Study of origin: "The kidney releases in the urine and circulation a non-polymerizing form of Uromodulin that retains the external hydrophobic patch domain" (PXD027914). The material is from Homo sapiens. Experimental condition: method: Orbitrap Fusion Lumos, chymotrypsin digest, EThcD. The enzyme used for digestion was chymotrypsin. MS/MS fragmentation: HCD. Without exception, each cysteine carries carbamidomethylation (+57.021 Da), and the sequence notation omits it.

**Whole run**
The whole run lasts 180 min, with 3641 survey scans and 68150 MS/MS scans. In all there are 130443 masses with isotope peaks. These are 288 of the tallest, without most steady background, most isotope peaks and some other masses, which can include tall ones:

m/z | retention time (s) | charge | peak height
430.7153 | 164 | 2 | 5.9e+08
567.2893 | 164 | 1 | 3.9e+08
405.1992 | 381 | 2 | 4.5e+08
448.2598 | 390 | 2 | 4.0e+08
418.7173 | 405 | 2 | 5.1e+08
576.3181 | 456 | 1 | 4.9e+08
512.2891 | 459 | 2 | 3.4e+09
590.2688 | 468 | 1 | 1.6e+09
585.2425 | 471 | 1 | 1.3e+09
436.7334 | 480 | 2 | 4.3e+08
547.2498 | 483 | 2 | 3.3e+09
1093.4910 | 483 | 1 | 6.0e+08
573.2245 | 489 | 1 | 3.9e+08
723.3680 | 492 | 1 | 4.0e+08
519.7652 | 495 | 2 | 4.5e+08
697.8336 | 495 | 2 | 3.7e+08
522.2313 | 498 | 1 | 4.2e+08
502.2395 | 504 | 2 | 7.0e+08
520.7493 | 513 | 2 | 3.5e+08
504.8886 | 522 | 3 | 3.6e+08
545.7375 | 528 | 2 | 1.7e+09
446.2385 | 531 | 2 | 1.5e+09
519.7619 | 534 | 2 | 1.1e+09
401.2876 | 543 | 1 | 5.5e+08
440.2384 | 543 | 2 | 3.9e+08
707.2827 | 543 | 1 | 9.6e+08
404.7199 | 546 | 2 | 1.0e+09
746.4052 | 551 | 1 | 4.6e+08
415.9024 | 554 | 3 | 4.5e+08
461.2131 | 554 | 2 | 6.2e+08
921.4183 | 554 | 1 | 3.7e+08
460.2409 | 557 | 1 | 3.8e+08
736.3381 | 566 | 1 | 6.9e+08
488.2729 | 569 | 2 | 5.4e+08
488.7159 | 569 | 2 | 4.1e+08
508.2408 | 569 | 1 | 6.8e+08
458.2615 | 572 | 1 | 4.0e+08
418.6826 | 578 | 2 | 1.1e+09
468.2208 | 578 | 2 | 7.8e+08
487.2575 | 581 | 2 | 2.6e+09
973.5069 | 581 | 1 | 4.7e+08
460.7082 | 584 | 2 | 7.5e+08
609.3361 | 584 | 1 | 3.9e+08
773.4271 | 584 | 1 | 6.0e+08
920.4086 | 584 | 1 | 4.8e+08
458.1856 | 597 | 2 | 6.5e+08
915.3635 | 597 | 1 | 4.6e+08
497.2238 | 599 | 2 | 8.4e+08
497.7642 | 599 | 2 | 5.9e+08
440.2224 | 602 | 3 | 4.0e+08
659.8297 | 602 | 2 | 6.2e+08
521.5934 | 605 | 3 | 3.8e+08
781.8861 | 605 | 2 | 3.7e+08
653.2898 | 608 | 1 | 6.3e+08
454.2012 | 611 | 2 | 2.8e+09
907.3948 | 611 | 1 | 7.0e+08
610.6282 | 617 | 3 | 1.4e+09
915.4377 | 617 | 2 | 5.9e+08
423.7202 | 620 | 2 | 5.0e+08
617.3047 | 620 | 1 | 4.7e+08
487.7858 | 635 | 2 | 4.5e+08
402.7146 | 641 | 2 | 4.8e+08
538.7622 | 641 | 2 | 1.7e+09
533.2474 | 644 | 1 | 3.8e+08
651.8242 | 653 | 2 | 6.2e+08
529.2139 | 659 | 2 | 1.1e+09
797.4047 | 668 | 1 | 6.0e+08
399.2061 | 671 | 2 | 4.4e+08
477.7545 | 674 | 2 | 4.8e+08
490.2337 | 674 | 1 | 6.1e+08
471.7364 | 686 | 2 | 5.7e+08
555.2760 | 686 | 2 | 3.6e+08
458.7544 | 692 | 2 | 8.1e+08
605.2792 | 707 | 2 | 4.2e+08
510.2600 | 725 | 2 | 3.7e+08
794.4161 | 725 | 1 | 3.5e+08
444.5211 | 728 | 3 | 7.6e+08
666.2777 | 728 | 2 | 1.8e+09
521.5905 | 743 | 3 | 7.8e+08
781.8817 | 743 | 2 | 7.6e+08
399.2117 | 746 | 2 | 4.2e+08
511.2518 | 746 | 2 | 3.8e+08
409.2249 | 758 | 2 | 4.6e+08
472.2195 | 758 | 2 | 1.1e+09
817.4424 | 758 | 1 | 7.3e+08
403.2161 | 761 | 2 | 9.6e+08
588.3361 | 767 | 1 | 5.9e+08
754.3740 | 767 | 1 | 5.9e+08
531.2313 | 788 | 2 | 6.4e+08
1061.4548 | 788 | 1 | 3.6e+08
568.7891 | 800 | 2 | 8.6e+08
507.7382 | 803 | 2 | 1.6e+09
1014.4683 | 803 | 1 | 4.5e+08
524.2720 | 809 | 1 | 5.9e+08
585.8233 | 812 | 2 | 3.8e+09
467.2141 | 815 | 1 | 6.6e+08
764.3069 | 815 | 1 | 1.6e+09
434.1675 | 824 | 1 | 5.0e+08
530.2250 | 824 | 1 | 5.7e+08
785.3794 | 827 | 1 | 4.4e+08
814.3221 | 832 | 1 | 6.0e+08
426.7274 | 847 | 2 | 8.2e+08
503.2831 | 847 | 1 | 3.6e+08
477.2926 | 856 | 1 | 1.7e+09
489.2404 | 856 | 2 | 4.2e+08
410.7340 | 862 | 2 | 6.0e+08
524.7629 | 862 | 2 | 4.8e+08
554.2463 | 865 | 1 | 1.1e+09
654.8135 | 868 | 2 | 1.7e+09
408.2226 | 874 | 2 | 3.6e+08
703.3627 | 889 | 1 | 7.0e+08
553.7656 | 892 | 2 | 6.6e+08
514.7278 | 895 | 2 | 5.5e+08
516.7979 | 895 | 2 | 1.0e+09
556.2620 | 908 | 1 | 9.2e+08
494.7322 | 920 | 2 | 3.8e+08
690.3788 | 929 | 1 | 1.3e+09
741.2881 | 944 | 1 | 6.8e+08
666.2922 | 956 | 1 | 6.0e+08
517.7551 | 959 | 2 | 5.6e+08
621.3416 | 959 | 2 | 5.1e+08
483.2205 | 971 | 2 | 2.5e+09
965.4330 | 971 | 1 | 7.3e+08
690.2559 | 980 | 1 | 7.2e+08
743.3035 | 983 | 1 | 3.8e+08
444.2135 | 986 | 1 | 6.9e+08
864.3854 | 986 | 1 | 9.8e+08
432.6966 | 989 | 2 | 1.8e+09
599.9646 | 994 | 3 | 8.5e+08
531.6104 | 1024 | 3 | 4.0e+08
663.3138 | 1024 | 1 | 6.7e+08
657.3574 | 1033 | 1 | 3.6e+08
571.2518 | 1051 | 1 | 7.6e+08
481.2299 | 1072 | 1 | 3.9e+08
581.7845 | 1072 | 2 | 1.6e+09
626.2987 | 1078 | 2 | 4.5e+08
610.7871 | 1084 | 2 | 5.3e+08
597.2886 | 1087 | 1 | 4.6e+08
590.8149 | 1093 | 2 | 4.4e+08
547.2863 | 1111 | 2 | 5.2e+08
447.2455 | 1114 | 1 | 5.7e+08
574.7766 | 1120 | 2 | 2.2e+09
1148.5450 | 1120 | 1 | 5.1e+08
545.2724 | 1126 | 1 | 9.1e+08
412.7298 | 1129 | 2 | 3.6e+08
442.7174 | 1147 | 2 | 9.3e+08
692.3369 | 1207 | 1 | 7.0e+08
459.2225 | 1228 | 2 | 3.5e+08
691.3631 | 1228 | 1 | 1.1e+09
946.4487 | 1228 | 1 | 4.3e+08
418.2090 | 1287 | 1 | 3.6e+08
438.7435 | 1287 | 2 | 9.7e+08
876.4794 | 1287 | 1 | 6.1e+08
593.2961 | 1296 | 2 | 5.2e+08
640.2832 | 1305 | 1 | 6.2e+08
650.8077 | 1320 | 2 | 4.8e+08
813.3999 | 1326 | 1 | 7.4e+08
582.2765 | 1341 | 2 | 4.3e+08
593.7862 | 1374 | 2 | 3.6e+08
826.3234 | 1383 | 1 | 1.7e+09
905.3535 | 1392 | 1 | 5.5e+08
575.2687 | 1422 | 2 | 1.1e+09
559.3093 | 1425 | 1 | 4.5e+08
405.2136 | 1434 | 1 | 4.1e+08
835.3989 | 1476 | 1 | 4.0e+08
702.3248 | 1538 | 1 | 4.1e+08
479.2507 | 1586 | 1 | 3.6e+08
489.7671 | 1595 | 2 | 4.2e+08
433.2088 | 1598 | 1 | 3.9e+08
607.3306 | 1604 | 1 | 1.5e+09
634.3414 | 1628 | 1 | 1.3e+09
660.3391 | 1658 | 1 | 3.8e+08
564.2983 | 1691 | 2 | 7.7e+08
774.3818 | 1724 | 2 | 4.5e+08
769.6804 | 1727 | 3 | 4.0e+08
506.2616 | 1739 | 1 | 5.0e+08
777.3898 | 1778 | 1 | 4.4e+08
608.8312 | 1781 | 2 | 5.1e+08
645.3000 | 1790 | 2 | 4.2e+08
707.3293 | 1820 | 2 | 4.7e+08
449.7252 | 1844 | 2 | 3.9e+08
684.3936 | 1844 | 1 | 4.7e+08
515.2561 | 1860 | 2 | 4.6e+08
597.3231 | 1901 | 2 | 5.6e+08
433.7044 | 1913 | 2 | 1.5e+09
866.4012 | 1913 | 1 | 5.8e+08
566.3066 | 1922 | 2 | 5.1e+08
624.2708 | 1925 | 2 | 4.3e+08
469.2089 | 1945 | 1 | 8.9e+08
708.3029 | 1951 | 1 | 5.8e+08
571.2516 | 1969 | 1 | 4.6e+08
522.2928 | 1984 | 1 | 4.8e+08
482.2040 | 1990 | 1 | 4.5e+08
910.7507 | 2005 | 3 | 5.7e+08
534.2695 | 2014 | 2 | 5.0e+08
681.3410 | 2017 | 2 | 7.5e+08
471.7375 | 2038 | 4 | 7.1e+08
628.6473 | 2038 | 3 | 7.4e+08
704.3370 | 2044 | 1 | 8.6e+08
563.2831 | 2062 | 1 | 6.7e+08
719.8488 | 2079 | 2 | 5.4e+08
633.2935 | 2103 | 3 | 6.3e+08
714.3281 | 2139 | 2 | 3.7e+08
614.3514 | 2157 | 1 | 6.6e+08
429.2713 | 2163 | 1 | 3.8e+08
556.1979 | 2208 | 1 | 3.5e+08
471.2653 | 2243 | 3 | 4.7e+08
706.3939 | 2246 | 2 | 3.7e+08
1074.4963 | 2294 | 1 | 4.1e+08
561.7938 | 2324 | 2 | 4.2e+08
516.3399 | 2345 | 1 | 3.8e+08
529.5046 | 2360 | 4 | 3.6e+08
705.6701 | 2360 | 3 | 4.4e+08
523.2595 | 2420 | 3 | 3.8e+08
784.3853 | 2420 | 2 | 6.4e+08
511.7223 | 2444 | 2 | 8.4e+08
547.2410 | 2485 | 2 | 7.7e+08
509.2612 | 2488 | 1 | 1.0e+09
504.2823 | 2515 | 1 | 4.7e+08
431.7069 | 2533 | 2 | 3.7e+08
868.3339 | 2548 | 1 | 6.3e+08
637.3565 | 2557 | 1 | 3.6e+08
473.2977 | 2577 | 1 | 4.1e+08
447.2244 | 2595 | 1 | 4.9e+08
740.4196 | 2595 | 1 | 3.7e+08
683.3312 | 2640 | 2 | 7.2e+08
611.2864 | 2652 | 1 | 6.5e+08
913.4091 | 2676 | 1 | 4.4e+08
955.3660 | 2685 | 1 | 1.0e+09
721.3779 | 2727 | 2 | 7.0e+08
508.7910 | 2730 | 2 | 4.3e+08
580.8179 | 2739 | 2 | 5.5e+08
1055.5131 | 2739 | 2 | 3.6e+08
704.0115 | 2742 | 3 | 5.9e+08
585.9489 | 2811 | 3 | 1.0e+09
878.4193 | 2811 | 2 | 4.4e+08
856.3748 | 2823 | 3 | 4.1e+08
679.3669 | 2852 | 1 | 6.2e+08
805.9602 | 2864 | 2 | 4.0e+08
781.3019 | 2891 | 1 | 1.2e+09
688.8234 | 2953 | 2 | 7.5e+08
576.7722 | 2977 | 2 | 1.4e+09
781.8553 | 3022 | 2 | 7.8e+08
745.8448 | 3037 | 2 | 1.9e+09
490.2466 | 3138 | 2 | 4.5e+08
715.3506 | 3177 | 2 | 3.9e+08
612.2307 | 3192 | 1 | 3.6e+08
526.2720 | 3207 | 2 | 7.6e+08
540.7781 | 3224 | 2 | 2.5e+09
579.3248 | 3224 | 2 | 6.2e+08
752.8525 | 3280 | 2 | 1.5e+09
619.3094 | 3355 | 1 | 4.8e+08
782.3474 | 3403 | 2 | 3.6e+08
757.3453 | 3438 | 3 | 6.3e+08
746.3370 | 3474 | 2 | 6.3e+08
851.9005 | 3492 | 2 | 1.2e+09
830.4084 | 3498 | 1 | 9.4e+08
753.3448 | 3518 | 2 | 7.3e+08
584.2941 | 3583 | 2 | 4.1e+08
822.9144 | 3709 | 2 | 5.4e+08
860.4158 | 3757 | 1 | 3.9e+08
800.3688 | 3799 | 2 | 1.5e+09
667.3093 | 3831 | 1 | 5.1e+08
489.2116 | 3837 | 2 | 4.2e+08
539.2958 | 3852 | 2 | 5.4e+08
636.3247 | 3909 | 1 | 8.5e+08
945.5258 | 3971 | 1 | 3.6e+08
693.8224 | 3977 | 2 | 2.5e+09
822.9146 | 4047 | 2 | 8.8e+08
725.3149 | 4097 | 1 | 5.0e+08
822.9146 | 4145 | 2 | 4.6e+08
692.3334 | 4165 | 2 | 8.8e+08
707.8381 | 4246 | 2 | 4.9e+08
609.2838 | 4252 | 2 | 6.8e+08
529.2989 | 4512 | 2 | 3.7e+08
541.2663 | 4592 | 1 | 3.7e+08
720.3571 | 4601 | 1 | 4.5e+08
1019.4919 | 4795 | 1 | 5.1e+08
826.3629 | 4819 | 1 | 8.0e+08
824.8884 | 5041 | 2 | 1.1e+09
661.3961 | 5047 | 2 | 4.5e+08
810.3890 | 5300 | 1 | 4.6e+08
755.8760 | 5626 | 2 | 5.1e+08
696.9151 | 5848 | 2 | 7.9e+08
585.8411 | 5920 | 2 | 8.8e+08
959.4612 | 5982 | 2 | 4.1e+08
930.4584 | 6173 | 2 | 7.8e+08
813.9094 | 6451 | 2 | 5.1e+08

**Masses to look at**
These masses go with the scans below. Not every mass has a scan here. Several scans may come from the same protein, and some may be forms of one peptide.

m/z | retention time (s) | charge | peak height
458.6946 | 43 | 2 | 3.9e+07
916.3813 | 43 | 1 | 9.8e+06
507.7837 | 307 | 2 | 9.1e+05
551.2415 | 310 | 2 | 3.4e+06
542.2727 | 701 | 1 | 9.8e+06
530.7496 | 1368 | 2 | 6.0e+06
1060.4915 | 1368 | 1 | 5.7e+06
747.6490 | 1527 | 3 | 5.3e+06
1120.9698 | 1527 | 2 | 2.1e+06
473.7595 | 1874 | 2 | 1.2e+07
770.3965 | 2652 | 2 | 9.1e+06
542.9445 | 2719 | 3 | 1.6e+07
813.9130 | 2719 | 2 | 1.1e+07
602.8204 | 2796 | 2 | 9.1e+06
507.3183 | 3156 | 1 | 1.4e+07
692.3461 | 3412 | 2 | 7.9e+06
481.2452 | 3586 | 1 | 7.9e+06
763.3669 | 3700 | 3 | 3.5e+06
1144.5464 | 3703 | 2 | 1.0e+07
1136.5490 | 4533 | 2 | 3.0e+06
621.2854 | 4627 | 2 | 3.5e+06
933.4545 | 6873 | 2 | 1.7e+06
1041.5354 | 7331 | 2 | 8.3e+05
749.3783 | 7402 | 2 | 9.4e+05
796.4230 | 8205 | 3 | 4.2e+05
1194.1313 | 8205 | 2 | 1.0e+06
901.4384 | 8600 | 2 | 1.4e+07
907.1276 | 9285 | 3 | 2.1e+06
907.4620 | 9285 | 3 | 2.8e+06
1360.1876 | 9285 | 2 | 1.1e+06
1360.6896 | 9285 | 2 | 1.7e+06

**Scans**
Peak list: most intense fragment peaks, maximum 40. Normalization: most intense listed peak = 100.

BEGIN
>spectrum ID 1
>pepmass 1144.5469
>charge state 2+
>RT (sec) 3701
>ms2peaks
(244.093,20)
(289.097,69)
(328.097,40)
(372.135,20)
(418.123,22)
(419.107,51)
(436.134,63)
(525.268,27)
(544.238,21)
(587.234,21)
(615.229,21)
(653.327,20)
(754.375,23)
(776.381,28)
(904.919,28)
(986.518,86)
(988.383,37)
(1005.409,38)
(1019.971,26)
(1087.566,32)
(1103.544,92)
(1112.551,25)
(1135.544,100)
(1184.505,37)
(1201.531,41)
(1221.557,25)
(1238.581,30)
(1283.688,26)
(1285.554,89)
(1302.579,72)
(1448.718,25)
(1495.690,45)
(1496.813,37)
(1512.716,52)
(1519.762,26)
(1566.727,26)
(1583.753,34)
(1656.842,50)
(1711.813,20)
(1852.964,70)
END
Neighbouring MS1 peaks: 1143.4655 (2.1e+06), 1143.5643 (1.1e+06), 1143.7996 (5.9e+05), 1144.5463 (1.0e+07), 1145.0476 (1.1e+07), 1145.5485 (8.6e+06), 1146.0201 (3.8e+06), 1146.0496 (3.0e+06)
Ion assignments: [(776.381, "y7"), (986.518, "y9"), (1087.566, "y10"), (1283.688, "y12"), (1496.813, "y14"), (1656.842, "y15"), (1852.964, "y17"), (289.097, "b2"), (436.134, "b3"), (1005.409, "b8"), (1201.531, "b10"), (1302.579, "b11"), (1512.716, "b13"), (1583.753, "b14"), (1711.813, "b15"), (372.135, "b3-CH4SO"), (418.123, "b3-H2O"), (419.107, "b3-NH3"), (615.229, "b5-NH3"), (988.383, "b8-NH3"), (1184.505, "b10-NH3"), (1238.581, "b11-CH4SO"), (1285.554, "b11-NH3"), (1448.718, "b13-CH4SO"), (1495.690, "b13-NH3"), (1519.762, "b14-CH4SO"), (1566.727, "b14-NH3"), (904.919, "b16-H2O^2+"), (1019.971, "b18-NH3^2+"), (1112.551, "p-CH4SO^2+"), (1135.544, "p-H2O^2+"), (244.093, "QN[+0.9840] internal"), (525.268, "PIAQN[+0.9840] internal"), (653.327, "PIAQN[+0.9840]Q internal")]
Assignment: QCM[+15.9949]PVCGRPVTPIAQN[+0.9840]QTTL, probability 0.75 or QCM[+15.9949]PVCGRPVTPIAQNQ[+0.9840]TTL, probability 0.15
From: Complement C1r subcomponent-like protein (C1RL, Q9NZP8)

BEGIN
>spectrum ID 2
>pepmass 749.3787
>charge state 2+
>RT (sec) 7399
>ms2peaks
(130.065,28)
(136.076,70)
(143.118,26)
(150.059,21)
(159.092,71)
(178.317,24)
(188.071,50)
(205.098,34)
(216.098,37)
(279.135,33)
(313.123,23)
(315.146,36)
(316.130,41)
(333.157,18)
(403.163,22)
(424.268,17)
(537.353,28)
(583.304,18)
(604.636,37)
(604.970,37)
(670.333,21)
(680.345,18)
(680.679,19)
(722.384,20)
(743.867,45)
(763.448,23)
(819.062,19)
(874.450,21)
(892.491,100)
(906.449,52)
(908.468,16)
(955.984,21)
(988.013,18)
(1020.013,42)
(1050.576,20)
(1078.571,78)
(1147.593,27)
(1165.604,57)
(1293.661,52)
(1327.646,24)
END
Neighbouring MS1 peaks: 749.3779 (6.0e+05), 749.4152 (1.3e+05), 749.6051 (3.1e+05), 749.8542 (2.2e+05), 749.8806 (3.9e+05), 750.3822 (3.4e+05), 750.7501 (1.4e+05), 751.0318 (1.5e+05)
Ion assignments: [(205.098, "y1"), (333.157, "y2"), (1327.646, "y10"), (424.268, "b4"), (537.353, "b5"), (763.448, "b7"), (892.491, "b8"), (1078.571, "b9"), (1165.604, "b10"), (583.304, "b10^2+"), (1293.661, "b11"), (315.146, "y2-H2O"), (316.130, "y2-NH3"), (403.163, "y3-NH3"), (1147.593, "b10-H2O"), (143.118, "a2"), (1050.576, "a9"), (216.098, "SQ internal"), (722.384, "PRLPEE internal"), (159.092, "immonium W")]
Assignment: GLPRLPEEWSQW, probability 0.99
From: Heat shock protein beta-1 (HSPB1, P04792)

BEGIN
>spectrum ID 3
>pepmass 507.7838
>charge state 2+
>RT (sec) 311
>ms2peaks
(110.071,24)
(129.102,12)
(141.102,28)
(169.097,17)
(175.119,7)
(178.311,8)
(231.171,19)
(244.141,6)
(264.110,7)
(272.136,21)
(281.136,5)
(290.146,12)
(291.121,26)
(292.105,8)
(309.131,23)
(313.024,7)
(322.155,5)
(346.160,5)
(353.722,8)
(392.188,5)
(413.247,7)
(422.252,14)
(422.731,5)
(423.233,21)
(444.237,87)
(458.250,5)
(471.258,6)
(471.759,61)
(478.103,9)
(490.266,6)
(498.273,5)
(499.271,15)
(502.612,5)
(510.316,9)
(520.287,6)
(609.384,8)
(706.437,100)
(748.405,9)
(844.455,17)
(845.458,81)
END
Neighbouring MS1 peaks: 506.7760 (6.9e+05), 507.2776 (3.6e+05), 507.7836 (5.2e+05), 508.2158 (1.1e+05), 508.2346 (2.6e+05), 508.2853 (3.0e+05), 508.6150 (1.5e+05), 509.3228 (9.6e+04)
Ion assignments: [(510.316, "y4"), (609.384, "y5"), (706.437, "y6"), (353.722, "y6^2+"), (422.252, "y7^2+"), (309.131, "b3"), (291.121, "b3-H2O"), (292.105, "b3-NH3"), (281.136, "a3"), (499.271, "p-NH3^2+"), (110.071, "immonium H")]
Assignment: GNHPVHRVV, probability 0.99
From: Complement C1r subcomponent-like protein (C1RL, Q9NZP8)

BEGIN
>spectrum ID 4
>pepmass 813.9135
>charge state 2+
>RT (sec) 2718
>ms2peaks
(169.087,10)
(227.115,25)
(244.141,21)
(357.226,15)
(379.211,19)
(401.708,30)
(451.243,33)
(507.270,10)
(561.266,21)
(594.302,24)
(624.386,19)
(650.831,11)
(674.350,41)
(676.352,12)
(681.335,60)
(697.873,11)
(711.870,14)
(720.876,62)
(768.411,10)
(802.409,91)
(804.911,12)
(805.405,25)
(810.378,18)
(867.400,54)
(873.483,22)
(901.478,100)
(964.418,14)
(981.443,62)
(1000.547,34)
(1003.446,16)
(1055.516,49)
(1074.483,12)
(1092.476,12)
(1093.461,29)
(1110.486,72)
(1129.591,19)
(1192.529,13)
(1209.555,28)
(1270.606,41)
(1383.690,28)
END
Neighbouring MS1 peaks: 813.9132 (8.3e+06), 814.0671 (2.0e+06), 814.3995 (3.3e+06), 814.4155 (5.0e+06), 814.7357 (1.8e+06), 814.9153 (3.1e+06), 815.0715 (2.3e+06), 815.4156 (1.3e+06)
Ion assignments: [(1003.446, "y8"), (1074.483, "y9"), (1270.606, "y11"), (1383.690, "y12"), (244.141, "b2"), (357.226, "b3"), (624.386, "b6"), (676.352, "b12^2+"), (711.870, "b13^2+"), (227.115, "b2-NH3"), (804.911, "p-H2O^2+"), (805.405, "p-NH3^2+")]
Assignment: SRLPVAPREACNAW, probability 0.90
From: Complement C1r subcomponent-like protein (C1RL, Q9NZP8)

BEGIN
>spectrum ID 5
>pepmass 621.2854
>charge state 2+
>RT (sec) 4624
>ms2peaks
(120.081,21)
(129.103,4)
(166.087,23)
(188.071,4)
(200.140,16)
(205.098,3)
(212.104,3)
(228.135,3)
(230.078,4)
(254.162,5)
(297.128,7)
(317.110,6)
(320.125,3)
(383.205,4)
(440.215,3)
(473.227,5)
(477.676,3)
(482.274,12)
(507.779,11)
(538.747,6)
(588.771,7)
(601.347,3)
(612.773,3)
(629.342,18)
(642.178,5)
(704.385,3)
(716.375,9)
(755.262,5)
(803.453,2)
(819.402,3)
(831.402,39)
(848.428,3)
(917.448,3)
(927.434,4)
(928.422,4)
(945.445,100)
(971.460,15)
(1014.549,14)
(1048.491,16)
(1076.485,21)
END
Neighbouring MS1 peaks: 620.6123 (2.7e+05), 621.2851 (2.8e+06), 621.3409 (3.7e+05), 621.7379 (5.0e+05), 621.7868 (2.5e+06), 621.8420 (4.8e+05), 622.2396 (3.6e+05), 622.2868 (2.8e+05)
Ion assignments: [(166.087, "y1"), (297.128, "y2"), (254.162, "b2"), (383.205, "b3"), (482.274, "b4"), (629.342, "b5"), (716.375, "b6"), (831.402, "b7"), (945.445, "b8"), (473.227, "b8^2+"), (1076.485, "b9"), (538.747, "b9^2+"), (927.434, "b8-H2O"), (928.422, "b8-NH3"), (601.347, "a5"), (917.448, "a8"), (1048.491, "a9"), (612.773, "p-NH3^2+"), (230.078, "DN internal"), (317.110, "SDN internal"), (120.081, "immonium F")]
Assignment: RPEVFSDNMF, probability 0.99
From: Complement C1r subcomponent-like protein (C1RL, Q9NZP8)

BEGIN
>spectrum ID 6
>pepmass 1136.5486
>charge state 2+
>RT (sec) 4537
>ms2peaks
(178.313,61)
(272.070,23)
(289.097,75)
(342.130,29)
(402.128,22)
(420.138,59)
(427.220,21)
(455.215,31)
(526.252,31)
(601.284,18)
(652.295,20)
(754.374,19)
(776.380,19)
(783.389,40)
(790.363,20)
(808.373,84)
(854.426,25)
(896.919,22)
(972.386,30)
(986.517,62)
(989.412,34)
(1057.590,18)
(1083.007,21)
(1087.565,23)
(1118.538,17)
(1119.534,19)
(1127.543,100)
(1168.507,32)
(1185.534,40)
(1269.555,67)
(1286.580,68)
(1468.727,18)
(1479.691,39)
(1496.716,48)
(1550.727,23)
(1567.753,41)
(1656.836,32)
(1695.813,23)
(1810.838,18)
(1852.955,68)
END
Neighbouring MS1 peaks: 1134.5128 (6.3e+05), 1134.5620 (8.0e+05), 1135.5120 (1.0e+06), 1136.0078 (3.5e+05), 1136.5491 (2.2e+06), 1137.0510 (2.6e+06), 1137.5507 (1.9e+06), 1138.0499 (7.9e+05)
Ion assignments: [(776.380, "y7"), (986.517, "y9"), (1087.565, "y10"), (1656.836, "y15"), (1852.955, "y17"), (289.097, "b2"), (420.138, "b3"), (989.412, "b8"), (1185.534, "b10"), (1286.580, "b11"), (1496.716, "b13"), (1567.753, "b14"), (1695.813, "b15"), (1810.838, "b16"), (272.070, "b2-NH3"), (402.128, "b3-H2O"), (972.386, "b8-NH3"), (1168.507, "b10-NH3"), (1269.555, "b11-NH3"), (1479.691, "b13-NH3"), (1550.727, "b14-NH3"), (896.919, "b16-H2O^2+"), (1468.727, "a13"), (1127.543, "p-H2O^2+")]
Assignment: QCMPVCGRPVTPIAQN[+0.9840]QTTL, probability 0.98
From: Complement C1r subcomponent-like protein (C1RL, Q9NZP8)

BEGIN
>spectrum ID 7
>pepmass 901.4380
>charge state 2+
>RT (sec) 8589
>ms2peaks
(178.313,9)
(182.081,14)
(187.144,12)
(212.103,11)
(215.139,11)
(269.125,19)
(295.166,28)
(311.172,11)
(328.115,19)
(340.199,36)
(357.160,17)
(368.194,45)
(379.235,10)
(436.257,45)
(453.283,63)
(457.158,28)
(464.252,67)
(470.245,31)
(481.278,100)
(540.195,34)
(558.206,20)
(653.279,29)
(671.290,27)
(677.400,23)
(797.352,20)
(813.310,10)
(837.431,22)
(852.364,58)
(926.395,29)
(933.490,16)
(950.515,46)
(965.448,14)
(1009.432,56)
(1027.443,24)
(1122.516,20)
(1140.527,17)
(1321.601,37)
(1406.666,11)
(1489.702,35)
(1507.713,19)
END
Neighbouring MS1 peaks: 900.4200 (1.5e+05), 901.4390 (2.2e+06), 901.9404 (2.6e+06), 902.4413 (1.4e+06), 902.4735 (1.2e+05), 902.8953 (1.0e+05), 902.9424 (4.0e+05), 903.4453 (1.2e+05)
Ion assignments: [(182.081, "y1"), (295.166, "y2"), (852.364, "y7"), (965.448, "y8"), (1321.601, "y11"), (269.125, "b3"), (368.194, "b4"), (481.278, "b5"), (677.400, "b7"), (837.431, "b8"), (950.515, "b9"), (1406.666, "b13"), (1507.713, "b14"), (464.252, "b5-NH3"), (933.490, "b9-NH3"), (1489.702, "b14-H2O"), (340.199, "a4"), (453.283, "a5"), (187.144, "TL-CO internal"), (212.103, "PN internal"), (215.139, "TL internal"), (311.172, "PNV internal"), (328.115, "PDN[+0.9840] internal"), (357.160, "PVC internal"), (457.158, "PDN[+0.9840]E internal"), (470.245, "LPVC internal"), (558.206, "PDN[+0.9840]ET internal"), (671.290, "PDN[+0.9840]ETL internal")]
Assignment: GPNVLPVCLPDN[+0.9840]ETLY, probability 0.95
From: Complement C1r subcomponent-like protein (C1RL, Q9NZP8)

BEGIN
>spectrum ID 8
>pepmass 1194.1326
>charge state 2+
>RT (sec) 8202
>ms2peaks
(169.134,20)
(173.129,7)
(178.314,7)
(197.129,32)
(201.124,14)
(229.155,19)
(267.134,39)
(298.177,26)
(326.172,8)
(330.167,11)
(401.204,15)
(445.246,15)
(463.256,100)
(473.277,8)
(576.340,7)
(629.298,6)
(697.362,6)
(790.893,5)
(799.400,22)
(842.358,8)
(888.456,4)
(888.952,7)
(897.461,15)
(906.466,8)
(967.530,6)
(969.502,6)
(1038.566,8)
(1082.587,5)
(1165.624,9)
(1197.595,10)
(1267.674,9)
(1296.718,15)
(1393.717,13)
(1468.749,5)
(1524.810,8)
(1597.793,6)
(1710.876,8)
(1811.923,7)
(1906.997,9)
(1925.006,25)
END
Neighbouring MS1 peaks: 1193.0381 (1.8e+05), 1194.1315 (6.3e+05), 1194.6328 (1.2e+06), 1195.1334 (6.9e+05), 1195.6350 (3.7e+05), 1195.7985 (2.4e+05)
Ion assignments: [(267.134, "y2"), (463.256, "y4"), (576.340, "y5"), (201.124, "b2"), (330.167, "b3"), (401.204, "b4"), (629.298, "b6"), (967.530, "b9"), (1038.566, "b10"), (1267.674, "b12"), (1468.749, "b14"), (1597.793, "b15"), (799.400, "b15^2+"), (1710.876, "b16"), (1811.923, "b17"), (906.466, "b17^2+"), (1925.006, "b18"), (445.246, "y4-H2O"), (790.893, "b15-NH3^2+"), (897.461, "b17-H2O^2+"), (1906.997, "b18-H2O"), (173.129, "a2"), (169.134, "PV-CO internal"), (197.129, "PV internal"), (298.177, "PVT internal")]
Assignment: TVEAPMPKLATQSNEITIPVTF, probability 0.99
From: Heat shock protein beta-1 (HSPB1, P04792)

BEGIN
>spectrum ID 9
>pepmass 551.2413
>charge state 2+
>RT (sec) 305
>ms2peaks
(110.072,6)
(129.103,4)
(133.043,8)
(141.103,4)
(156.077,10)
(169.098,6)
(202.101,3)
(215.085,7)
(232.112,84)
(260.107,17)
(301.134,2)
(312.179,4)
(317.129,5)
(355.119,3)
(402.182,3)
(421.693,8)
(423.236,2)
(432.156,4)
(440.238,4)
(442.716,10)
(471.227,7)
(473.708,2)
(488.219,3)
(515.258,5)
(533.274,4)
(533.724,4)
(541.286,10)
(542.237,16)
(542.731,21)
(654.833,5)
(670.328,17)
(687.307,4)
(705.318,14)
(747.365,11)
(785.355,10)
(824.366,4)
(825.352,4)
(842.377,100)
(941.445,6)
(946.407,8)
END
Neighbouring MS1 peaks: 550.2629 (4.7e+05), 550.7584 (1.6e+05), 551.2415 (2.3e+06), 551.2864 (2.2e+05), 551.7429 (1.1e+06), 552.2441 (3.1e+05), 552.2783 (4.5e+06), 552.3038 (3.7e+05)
Ion assignments: [(156.077, "y1"), (312.179, "y2"), (440.238, "y3"), (541.286, "y4"), (670.328, "y5"), (785.355, "y6"), (842.377, "y7"), (421.693, "y7^2+"), (941.445, "y8"), (471.227, "y8^2+"), (260.107, "b2"), (317.129, "b3"), (432.156, "b4"), (946.407, "b8"), (473.708, "b8^2+"), (824.366, "y7-H2O"), (825.352, "y7-NH3"), (133.043, "a1"), (232.112, "a2"), (542.237, "p-H2O^2+"), (542.731, "p-NH3^2+"), (515.258, "ETQR internal"), (110.072, "immonium H")]
Assignment: CVGDETQRH, probability 0.99
From: Complement C1r subcomponent-like protein (C1RL, Q9NZP8)

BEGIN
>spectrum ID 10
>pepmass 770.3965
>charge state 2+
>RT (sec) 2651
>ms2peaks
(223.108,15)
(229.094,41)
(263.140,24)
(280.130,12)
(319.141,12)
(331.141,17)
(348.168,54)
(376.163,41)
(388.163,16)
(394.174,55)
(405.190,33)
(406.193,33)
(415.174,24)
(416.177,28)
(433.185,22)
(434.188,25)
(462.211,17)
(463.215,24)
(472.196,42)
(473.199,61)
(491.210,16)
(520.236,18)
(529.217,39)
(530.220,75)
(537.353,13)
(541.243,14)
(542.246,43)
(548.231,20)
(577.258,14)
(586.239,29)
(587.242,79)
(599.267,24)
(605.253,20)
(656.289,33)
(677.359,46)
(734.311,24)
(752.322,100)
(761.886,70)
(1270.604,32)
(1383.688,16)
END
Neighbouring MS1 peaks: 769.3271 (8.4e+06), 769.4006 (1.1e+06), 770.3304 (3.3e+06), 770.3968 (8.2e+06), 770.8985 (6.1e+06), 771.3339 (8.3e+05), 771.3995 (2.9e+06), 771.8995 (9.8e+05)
Against scan 4, this peptide measures about 87.03 Da lighter. The peaks in common include that scan's y11 and y12. Shifted by that mass: that scan's b6 to 537.353 (b5 here).
Ion assignments: [(1270.604, "y11"), (1383.688, "y12"), (537.353, "b5"), (761.886, "p-NH3^2+")]
Assignment: RLPVAPREACNAW, probability 0.80
From: Complement C1r subcomponent-like protein (C1RL, Q9NZP8), if the peptide is right

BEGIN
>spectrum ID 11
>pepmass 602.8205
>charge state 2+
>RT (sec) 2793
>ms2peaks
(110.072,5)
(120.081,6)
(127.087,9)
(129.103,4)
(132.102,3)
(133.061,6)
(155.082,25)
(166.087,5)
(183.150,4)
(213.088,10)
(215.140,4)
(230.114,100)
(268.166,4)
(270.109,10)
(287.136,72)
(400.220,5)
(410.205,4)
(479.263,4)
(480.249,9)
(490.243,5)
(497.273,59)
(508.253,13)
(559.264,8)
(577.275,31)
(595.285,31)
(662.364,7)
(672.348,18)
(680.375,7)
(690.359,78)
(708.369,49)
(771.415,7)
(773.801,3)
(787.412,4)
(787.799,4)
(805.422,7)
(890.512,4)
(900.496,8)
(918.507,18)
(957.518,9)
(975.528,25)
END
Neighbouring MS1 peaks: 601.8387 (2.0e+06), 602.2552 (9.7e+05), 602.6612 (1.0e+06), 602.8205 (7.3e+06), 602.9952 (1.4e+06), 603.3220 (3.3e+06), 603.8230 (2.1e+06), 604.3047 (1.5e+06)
Ion assignments: [(133.061, "y1"), (230.114, "y2"), (287.136, "y3"), (400.220, "y4"), (497.273, "y5"), (508.253, "b4"), (595.285, "b5"), (708.369, "b6"), (805.422, "b7"), (918.507, "b8"), (975.528, "b9"), (213.088, "y2-NH3"), (270.109, "y3-NH3"), (480.249, "y5-NH3"), (490.243, "b4-H2O"), (577.275, "b5-H2O"), (690.359, "b6-H2O"), (787.412, "b7-H2O"), (900.496, "b8-H2O"), (957.518, "b9-H2O"), (479.263, "b9-H2O^2+"), (215.140, "a2"), (680.375, "a6"), (890.512, "a8"), (127.087, "GP-CO internal"), (155.082, "GP internal"), (268.166, "PLG internal"), (110.072, "immonium H")]
Assignment: ELQHSIPLGPN, probability 0.99
From: Complement C1r subcomponent-like protein (C1RL, Q9NZP8)

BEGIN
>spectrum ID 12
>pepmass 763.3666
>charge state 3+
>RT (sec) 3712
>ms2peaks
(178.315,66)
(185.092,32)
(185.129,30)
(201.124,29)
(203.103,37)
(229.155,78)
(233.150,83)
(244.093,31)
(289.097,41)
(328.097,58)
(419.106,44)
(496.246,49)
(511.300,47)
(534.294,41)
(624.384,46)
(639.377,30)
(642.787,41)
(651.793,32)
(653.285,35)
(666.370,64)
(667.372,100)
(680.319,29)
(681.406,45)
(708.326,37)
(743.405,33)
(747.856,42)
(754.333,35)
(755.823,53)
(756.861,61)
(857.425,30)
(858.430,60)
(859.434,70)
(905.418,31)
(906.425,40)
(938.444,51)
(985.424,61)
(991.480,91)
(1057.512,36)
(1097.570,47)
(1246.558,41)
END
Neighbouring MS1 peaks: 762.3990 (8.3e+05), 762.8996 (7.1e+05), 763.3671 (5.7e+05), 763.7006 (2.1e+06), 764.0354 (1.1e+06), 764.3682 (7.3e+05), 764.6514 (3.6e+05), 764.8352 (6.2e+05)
Ion assignments: [(233.150, "y2"), (289.097, "b2"), (651.793, "b11^2+"), (756.861, "b13^2+"), (991.480, "y18-H2O^2+"), (419.106, "b3-NH3"), (642.787, "b11-H2O^2+"), (747.856, "b13-H2O^2+"), (905.418, "b16-NH3^2+")]
Assignment: QCM[+15.9949]PVCGRPVTPIAQN[+0.9840]QTTL, probability 0.40 or QCM[+15.9949]PVCGRPVTPIAQNQ[+0.9840]TTL, probability 0.10 or QCM[+15.9949]PVCGRPVTPIAQ[+0.9840]NQTTL, probability 0.10
From: Complement C1r subcomponent-like protein (C1RL, Q9NZP8), if the peptide is right

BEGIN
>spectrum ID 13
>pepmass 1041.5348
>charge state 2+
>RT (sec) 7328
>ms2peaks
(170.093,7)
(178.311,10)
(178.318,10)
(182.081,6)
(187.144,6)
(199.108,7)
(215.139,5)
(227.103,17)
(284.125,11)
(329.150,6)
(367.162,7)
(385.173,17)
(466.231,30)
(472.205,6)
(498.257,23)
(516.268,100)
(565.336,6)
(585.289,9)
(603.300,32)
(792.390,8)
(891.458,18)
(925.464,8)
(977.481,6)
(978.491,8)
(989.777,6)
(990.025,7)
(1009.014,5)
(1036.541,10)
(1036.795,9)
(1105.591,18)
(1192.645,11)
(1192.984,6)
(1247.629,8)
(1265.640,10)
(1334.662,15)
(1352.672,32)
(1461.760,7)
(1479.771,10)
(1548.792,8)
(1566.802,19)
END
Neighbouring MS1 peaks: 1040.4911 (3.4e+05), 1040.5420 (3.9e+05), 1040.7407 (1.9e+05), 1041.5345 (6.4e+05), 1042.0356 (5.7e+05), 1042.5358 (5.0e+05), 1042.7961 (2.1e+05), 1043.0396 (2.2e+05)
Ion assignments: [(516.268, "y5"), (603.300, "y6"), (977.481, "y10"), (215.139, "b2"), (565.336, "b6"), (1105.591, "b11"), (1479.771, "b15"), (1566.802, "b16"), (498.257, "y5-H2O"), (585.289, "y6-H2O"), (1461.760, "b15-H2O"), (1548.792, "b16-H2O"), (187.144, "a2"), (199.108, "PT internal"), (227.103, "PE internal"), (284.125, "PEG internal"), (385.173, "PEGT internal"), (466.231, "PPGVD internal")]
Assignment: TLPPGVDPTQVSSSLSPEGTL, probability 0.90
From: Heat shock protein beta-1 (HSPB1, P04792)

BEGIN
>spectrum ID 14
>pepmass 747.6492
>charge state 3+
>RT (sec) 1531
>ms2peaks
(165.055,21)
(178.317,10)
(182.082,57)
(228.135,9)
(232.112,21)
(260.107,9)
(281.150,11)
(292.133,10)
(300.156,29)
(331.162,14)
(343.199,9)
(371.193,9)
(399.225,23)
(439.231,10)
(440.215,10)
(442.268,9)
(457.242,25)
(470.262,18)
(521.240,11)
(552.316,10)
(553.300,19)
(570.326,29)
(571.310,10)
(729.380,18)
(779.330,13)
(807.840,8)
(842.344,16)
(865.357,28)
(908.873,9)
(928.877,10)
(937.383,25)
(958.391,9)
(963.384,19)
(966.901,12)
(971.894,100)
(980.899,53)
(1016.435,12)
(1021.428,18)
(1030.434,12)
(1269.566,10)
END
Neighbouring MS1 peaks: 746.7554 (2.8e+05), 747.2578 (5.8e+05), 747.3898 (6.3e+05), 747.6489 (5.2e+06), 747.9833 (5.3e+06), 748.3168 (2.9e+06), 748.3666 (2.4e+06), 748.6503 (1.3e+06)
Ion assignments: [(182.082, "y1"), (281.150, "y2"), (260.107, "b2"), (1269.566, "b11"), (779.330, "b13^2+"), (807.840, "b14^2+"), (865.357, "b15^2+"), (908.873, "b16^2+"), (937.383, "b17^2+"), (980.899, "b18^2+"), (1030.434, "b19^2+"), (928.877, "b17-NH3^2+"), (971.894, "b18-H2O^2+"), (1021.428, "b19-H2O^2+"), (232.112, "a2"), (331.162, "SGSV internal")]
Assignment: CVGDETQRHSVCQGDSGSVY, probability 0.90
From: Complement C1r subcomponent-like protein (C1RL, Q9NZP8)

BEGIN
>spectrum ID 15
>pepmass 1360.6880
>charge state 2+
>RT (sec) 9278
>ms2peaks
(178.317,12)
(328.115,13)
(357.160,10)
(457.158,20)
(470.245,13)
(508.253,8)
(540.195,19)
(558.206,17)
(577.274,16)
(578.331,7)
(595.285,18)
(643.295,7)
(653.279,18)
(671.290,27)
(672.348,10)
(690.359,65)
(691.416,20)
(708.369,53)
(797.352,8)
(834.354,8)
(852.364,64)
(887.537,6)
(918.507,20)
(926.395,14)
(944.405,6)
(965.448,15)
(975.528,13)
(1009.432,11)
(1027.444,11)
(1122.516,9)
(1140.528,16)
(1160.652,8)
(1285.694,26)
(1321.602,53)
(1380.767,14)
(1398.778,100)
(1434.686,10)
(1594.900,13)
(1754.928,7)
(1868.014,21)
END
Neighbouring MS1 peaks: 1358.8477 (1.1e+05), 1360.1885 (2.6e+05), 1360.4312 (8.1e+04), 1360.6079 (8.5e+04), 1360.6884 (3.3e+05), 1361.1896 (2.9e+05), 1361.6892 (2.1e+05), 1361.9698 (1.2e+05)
Ion assignments: [(852.364, "y7"), (965.448, "y8"), (1321.602, "y11"), (1434.686, "y12"), (508.253, "b4"), (595.285, "b5"), (708.369, "b6"), (918.507, "b8"), (975.528, "b9"), (1285.694, "b12"), (1398.778, "b13"), (1594.900, "b15"), (1754.928, "b16"), (1868.014, "b17"), (834.354, "y7-H2O"), (577.274, "b5-H2O"), (690.359, "b6-H2O"), (1380.767, "b13-H2O"), (328.115, "PDN[+0.9840] internal"), (357.160, "PVC internal"), (457.158, "PDN[+0.9840]E internal"), (470.245, "LPVC internal"), (558.206, "PDN[+0.9840]ET internal"), (578.331, "PLGPNV internal"), (671.290, "PDN[+0.9840]ETL internal")]
Assignment: ELQHSIPLGPNVLPVCLPDN[+0.9840]ETLY with an M+1 precursor, probability 0.90
From: Complement C1r subcomponent-like protein (C1RL, Q9NZP8)

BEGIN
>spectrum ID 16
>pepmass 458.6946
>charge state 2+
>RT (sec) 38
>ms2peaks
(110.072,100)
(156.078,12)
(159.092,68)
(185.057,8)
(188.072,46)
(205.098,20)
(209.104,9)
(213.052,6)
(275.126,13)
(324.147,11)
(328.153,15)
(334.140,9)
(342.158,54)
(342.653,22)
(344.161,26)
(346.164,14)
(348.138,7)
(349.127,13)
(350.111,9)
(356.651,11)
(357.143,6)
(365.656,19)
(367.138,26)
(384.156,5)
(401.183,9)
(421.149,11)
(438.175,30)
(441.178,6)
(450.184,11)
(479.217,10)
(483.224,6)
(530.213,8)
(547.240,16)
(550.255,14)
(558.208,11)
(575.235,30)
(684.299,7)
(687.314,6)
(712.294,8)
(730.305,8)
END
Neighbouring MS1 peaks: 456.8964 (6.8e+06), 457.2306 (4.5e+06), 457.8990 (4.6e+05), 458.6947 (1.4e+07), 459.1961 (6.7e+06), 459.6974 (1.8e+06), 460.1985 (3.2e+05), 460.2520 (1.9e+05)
Ion assignments: [(205.098, "y1"), (342.158, "y2"), (479.217, "y3"), (550.255, "y4"), (687.314, "y5"), (344.161, "y5^2+"), (401.183, "y6^2+"), (367.138, "b3"), (438.175, "b4"), (575.235, "b5"), (712.294, "b6"), (356.651, "b6^2+"), (324.147, "y2-H2O"), (213.052, "b2-NH3"), (349.127, "b3-H2O"), (350.111, "b3-NH3"), (421.149, "b4-NH3"), (558.208, "b5-NH3"), (348.138, "b6-NH3^2+"), (547.240, "a5"), (684.299, "a6"), (450.184, "p-NH3^2+"), (209.104, "HA internal"), (275.126, "HH internal"), (346.164, "HAH internal"), (483.224, "HAHH internal"), (110.072, "immonium H"), (159.092, "immonium W")]
Assignment: DNHAHHW, probability 0.99
From: Complement C1r subcomponent-like protein (C1RL, Q9NZP8)

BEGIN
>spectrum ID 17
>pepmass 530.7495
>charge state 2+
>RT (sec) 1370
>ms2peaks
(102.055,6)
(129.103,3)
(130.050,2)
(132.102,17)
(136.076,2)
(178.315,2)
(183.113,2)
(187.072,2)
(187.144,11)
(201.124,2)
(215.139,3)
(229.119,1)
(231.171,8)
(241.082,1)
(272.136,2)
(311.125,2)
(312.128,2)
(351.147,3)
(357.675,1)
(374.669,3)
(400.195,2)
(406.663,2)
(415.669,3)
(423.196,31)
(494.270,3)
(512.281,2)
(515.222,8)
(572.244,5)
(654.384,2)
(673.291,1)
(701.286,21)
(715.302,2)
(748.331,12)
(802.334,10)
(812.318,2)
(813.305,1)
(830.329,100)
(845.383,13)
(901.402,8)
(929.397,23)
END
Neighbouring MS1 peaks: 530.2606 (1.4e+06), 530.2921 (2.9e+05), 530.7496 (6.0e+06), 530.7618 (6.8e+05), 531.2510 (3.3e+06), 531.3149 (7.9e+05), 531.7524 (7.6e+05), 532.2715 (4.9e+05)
Ion assignments: [(132.102, "y1"), (231.171, "y2"), (272.136, "b2"), (400.195, "b3"), (515.222, "b4"), (572.244, "b5"), (701.286, "b6"), (351.147, "b6^2+"), (830.329, "b7"), (415.669, "b7^2+"), (929.397, "b8"), (812.318, "b7-H2O"), (813.305, "b7-NH3"), (406.663, "b7-H2O^2+"), (673.291, "a6"), (802.334, "a7"), (901.402, "a8"), (187.072, "GE internal"), (201.124, "EV-CO internal"), (229.119, "EV internal"), (102.055, "immonium E")]
Assignment: DRQDGEEVL, probability 0.99
From: Complement C1r subcomponent-like protein (C1RL, Q9NZP8)

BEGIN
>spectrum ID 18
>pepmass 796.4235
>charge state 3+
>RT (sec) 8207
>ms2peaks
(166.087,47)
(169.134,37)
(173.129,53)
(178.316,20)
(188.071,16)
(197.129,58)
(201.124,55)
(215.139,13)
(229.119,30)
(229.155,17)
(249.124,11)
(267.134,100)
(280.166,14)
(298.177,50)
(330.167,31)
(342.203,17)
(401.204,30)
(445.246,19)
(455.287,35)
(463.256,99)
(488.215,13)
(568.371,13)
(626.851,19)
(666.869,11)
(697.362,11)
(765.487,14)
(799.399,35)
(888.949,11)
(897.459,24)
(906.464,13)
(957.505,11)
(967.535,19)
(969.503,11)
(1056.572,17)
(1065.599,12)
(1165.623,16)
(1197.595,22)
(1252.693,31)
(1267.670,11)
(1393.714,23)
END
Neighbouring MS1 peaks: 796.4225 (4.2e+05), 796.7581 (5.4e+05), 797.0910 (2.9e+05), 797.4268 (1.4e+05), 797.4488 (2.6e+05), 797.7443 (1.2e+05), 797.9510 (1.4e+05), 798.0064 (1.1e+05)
The same neutral mass as scan 8, in a different charge state and at about the same time. Shared peaks include that scan's b3, b4, b9, b12, b15^2+, b17^2+, y2 and y4.
Ion assignments: [(166.087, "y1"), (267.134, "y2"), (463.256, "y4"), (201.124, "b2"), (330.167, "b3"), (401.204, "b4"), (967.535, "b9"), (1267.670, "b12"), (799.399, "b15^2+"), (906.464, "b17^2+"), (249.124, "y2-H2O"), (445.246, "y4-H2O"), (897.459, "b17-H2O^2+"), (173.129, "a2"), (169.134, "PV-CO internal"), (197.129, "PV internal"), (215.139, "IT internal"), (229.119, "VE internal"), (280.166, "PVT-H2O internal"), (298.177, "PVT internal")]
Assignment: TVEAPMPKLATQSNEITIPVTF, probability 0.90
From: Heat shock protein beta-1 (HSPB1, P04792)

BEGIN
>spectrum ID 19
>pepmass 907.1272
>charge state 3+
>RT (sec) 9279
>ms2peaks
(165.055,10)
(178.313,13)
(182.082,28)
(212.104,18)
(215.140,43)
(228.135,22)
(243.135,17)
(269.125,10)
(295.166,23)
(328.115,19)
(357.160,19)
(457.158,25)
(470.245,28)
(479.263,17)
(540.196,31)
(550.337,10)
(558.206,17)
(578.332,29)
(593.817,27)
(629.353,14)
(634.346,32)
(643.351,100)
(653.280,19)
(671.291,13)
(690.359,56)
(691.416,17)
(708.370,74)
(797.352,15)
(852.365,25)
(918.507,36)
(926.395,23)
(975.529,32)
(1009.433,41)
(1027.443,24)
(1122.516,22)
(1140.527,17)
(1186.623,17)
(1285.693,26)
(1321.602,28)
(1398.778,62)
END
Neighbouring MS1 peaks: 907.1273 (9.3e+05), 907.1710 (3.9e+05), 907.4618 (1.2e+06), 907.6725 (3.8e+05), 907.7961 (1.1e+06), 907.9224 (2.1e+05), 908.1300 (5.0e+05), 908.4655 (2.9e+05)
Against scan 7, the neutral mass is about 917.50 Da heavier. Recurring here: scan 7's y1, y2, y7 and y11. Shifted by that mass: scan 7's b3 to 1186.623 (b11 here), b4 to 1285.693 (b12 here), b5 to 1398.778 (b13 here).
Ion assignments: [(182.082, "y1"), (295.166, "y2"), (852.365, "y7"), (1321.602, "y11"), (243.135, "b2"), (708.370, "b6"), (918.507, "b8"), (975.529, "b9"), (1186.623, "b11"), (593.817, "b11^2+"), (1285.693, "b12"), (643.351, "b12^2+"), (1398.778, "b13"), (690.359, "b6-H2O"), (479.263, "b9-H2O^2+"), (634.346, "b12-H2O^2+"), (215.140, "a2"), (212.104, "PN internal"), (269.125, "GPN internal"), (328.115, "PDN[+0.9840] internal"), (357.160, "PVC internal"), (457.158, "PDN[+0.9840]E internal"), (470.245, "LPVC internal"), (558.206, "PDN[+0.9840]ET internal"), (578.332, "PLGPNV internal"), (671.291, "PDN[+0.9840]ETL internal")]
Assignment: ELQHSIPLGPNVLPVCLPDN[+0.9840]ETLY, probability 0.85
From: Complement C1r subcomponent-like protein (C1RL, Q9NZP8)

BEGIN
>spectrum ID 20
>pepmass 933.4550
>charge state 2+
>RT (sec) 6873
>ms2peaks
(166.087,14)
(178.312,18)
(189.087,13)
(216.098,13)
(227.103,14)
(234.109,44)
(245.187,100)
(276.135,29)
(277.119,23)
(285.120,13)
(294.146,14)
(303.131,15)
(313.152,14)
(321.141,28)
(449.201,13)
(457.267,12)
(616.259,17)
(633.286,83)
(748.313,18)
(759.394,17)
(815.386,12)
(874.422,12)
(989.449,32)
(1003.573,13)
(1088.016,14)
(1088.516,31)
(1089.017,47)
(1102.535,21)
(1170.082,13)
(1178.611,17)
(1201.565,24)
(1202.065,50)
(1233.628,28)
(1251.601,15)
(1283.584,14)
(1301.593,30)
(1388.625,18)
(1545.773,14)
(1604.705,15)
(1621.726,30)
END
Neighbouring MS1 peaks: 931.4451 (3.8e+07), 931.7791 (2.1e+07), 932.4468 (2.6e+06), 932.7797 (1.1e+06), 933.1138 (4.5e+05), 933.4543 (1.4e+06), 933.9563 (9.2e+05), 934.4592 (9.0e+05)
Ion assignments: none made
Assignment: not identified

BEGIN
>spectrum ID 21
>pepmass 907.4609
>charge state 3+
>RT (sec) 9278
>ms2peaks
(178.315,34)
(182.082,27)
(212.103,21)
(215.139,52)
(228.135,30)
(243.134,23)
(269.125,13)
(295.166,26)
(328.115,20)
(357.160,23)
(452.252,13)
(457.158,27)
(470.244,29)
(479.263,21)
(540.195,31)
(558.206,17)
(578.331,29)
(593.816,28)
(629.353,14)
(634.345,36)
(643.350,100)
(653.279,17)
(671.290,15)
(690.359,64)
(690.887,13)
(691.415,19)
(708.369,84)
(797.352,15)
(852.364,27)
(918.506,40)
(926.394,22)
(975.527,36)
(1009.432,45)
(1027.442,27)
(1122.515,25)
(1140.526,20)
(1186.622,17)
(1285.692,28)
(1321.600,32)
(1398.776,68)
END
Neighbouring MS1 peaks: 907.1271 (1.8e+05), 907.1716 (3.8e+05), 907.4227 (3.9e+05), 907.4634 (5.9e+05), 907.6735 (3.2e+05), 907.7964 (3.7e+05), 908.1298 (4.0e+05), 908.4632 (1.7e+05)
Ion assignments: [(182.082, "y1"), (295.166, "y2"), (852.364, "y7"), (1321.600, "y11"), (243.134, "b2"), (708.369, "b6"), (918.506, "b8"), (975.527, "b9"), (1186.622, "b11"), (593.816, "b11^2+"), (1285.692, "b12"), (643.350, "b12^2+"), (1398.776, "b13"), (690.359, "b6-H2O"), (479.263, "b9-H2O^2+"), (634.345, "b12-H2O^2+"), (690.887, "b13-H2O^2+"), (215.139, "a2"), (212.103, "PN internal"), (269.125, "GPN internal"), (328.115, "PDN[+0.9840] internal"), (357.160, "PVC internal"), (457.158, "PDN[+0.9840]E internal"), (470.244, "LPVC internal"), (558.206, "PDN[+0.9840]ET internal"), (578.331, "PLGPNV internal"), (671.290, "PDN[+0.9840]ETL internal")]
Assignment: ELQHSIPLGPNVLPVCLPDN[+0.9840]ETLY with an M+1 precursor, probability 0.90
From: Complement C1r subcomponent-like protein (C1RL, Q9NZP8)

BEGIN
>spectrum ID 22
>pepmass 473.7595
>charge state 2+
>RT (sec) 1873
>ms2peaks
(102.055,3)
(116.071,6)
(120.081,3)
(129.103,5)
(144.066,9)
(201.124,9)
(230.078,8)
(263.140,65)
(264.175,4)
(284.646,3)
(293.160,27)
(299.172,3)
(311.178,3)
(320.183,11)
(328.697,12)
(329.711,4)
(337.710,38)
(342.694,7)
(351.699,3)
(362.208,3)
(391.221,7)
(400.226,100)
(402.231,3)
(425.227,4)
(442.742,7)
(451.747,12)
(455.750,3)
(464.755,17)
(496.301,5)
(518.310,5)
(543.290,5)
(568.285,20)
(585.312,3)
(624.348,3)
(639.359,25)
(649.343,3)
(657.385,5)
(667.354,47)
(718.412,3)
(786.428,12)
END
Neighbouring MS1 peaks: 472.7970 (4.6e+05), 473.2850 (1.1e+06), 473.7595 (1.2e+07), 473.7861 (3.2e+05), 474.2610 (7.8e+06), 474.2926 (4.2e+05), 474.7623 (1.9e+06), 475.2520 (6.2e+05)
Ion assignments: [(263.140, "y2"), (362.208, "y3"), (518.310, "y4"), (337.710, "y5^2+"), (402.231, "y6^2+"), (144.066, "b1"), (585.312, "b4"), (293.160, "b4^2+"), (342.694, "b5^2+"), (391.221, "b6^2+"), (657.385, "y5-NH3"), (786.428, "y6-NH3"), (568.285, "b4-NH3"), (284.646, "b4-NH3^2+"), (667.354, "b5-NH3"), (116.071, "a1"), (464.755, "p-H2O^2+"), (102.055, "immonium E"), (120.081, "immonium F")]
Assignment: [+42.0106]-TERRVPF, probability 0.98
From: Heat shock protein beta-1 (HSPB1, P04792)

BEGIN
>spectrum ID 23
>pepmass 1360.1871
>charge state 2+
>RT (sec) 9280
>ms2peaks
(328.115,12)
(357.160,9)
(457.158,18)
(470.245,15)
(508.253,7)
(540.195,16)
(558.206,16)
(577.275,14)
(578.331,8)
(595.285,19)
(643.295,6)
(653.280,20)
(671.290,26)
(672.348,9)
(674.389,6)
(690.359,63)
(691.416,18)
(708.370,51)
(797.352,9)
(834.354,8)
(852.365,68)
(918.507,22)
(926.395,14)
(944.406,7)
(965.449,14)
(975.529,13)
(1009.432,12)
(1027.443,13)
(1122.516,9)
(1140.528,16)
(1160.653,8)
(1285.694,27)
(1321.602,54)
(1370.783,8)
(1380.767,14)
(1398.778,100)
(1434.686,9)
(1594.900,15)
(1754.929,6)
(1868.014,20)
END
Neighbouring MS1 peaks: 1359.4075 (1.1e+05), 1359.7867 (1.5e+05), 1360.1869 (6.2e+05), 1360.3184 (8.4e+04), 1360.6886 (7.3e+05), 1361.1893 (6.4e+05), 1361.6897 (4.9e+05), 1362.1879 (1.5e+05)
The same neutral mass as scan 19, in a different charge state and at about the same time. The peaks in common include that scan's b6, b8, b9, b12, b13, y7 and y11.
Ion assignments: [(852.365, "y7"), (965.449, "y8"), (1321.602, "y11"), (1434.686, "y12"), (508.253, "b4"), (595.285, "b5"), (708.370, "b6"), (918.507, "b8"), (975.529, "b9"), (1285.694, "b12"), (1398.778, "b13"), (1594.900, "b15"), (1754.929, "b16"), (1868.014, "b17"), (834.354, "y7-H2O"), (577.275, "b5-H2O"), (690.359, "b6-H2O"), (1380.767, "b13-H2O"), (1370.783, "a13"), (328.115, "PDN[+0.9840] internal"), (357.160, "PVC internal"), (457.158, "PDN[+0.9840]E internal"), (470.245, "LPVC internal"), (558.206, "PDN[+0.9840]ET internal"), (578.331, "PLGPNV internal"), (671.290, "PDN[+0.9840]ETL internal")]
Assignment: ELQHSIPLGPNVLPVCLPDN[+0.9840]ETLY, probability 0.80
From: Complement C1r subcomponent-like protein (C1RL, Q9NZP8), if the peptide is right

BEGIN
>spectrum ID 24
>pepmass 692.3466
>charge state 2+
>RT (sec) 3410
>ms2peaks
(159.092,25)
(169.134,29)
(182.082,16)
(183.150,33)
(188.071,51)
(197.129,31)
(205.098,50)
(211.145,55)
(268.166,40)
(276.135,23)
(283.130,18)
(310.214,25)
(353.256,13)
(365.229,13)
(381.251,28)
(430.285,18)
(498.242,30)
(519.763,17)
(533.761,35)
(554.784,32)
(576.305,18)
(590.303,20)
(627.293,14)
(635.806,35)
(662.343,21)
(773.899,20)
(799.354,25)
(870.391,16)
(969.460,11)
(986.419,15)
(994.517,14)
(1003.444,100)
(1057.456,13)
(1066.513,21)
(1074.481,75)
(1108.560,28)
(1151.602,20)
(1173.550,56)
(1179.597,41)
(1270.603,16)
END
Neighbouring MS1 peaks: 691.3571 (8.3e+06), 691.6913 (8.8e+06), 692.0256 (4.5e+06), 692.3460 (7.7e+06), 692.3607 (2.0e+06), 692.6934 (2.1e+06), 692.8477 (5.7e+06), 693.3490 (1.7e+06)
Relative to scan 4, this peptide measures about 243.13 Da lighter. Shared peaks include scan 4's y8, y9 and y11. Shifted by that mass, divided by the ion's charge: scan 4's b6 to 381.251 (b4 here), b12^2+ to 554.784 (b10^2+ here), b13^2+ to 590.303 (b11^2+ here).
Ion assignments: [(205.098, "y1"), (276.135, "y2"), (1003.444, "y8"), (1074.481, "y9"), (1173.550, "y10"), (1270.603, "y11"), (635.806, "y11^2+"), (211.145, "b2"), (310.214, "b3"), (381.251, "b4"), (994.517, "b9"), (1108.560, "b10"), (554.784, "b10^2+"), (1179.597, "b11"), (590.303, "b11^2+"), (986.419, "y8-NH3"), (1057.456, "y9-NH3"), (627.293, "y11-NH3^2+"), (183.150, "a2"), (353.256, "a4"), (1151.602, "a11"), (169.134, "PV-CO internal"), (197.129, "PV internal"), (268.166, "PVA internal"), (159.092, "immonium W")]
Assignment: LPVAPREACNAW, probability 0.99
From: Complement C1r subcomponent-like protein (C1RL, Q9NZP8)

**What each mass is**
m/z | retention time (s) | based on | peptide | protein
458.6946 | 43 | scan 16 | DNHAHHW | C1RL
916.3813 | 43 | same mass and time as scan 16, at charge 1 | DNHAHHW | C1RL
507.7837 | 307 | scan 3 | GNHPVHRVV | C1RL
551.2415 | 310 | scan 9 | CVGDETQRH | C1RL
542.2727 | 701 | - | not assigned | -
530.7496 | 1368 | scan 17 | DRQDGEEVL | C1RL
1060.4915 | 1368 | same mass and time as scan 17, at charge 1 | DRQDGEEVL | C1RL
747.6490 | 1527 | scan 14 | CVGDETQRHSVCQGDSGSVY | C1RL
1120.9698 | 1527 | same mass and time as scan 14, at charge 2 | CVGDETQRHSVCQGDSGSVY | C1RL
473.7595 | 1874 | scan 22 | [+42.0106]-TERRVPF | HSPB1
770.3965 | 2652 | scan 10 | RLPVAPREACNAW (uncertain) | C1RL, if the peptide is right
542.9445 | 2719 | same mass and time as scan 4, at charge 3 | SRLPVAPREACNAW | C1RL
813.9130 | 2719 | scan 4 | SRLPVAPREACNAW | C1RL
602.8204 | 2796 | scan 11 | ELQHSIPLGPN | C1RL
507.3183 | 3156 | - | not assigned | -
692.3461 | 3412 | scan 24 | LPVAPREACNAW | C1RL
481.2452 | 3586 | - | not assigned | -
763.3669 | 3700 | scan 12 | QCM[+15.9949]PVCGRPVTPIAQN[+0.9840]QTTL (only a guess) | C1RL, if the peptide is right
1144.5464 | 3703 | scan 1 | QCM[+15.9949]PVCGRPVTPIAQN[+0.9840]QTTL (site uncertain) | C1RL
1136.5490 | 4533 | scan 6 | QCMPVCGRPVTPIAQN[+0.9840]QTTL | C1RL
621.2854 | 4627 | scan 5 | RPEVFSDNMF | C1RL
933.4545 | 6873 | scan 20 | not assigned | -
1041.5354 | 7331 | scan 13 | TLPPGVDPTQVSSSLSPEGTL | HSPB1
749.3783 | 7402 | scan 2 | GLPRLPEEWSQW | HSPB1
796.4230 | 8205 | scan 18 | TVEAPMPKLATQSNEITIPVTF | HSPB1
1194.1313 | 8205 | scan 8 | TVEAPMPKLATQSNEITIPVTF | HSPB1
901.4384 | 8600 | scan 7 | GPNVLPVCLPDN[+0.9840]ETLY | C1RL
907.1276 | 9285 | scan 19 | ELQHSIPLGPNVLPVCLPDN[+0.9840]ETLY | C1RL
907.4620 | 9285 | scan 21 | ELQHSIPLGPNVLPVCLPDN[+0.9840]ETLY with an M+1 precursor | C1RL
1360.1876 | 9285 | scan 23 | ELQHSIPLGPNVLPVCLPDN[+0.9840]ETLY (uncertain) | C1RL, if the peptide is right
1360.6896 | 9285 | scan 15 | ELQHSIPLGPNVLPVCLPDN[+0.9840]ETLY with an M+1 precursor | C1RL

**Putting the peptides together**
- Scans 1, 3, 4, 5, 6, 7, 9, 11, 14, 15, 16, 17, 19, 21 and 24: 12 peptides of Complement C1r subcomponent-like protein (C1RL, Q9NZP8). These scans cover residues 218-246, 315-323, 344-367, 392-405, 411-440 and 444-450 of its 487 residues. Scans 10, 12 and 23 may belong here too.
- Scans 2, 8, 13, 18 and 22: 4 peptides of Heat shock protein beta-1 (HSPB1, P04792). These scans cover residues 2-8, 34-45 and 143-185 of its 205 residues.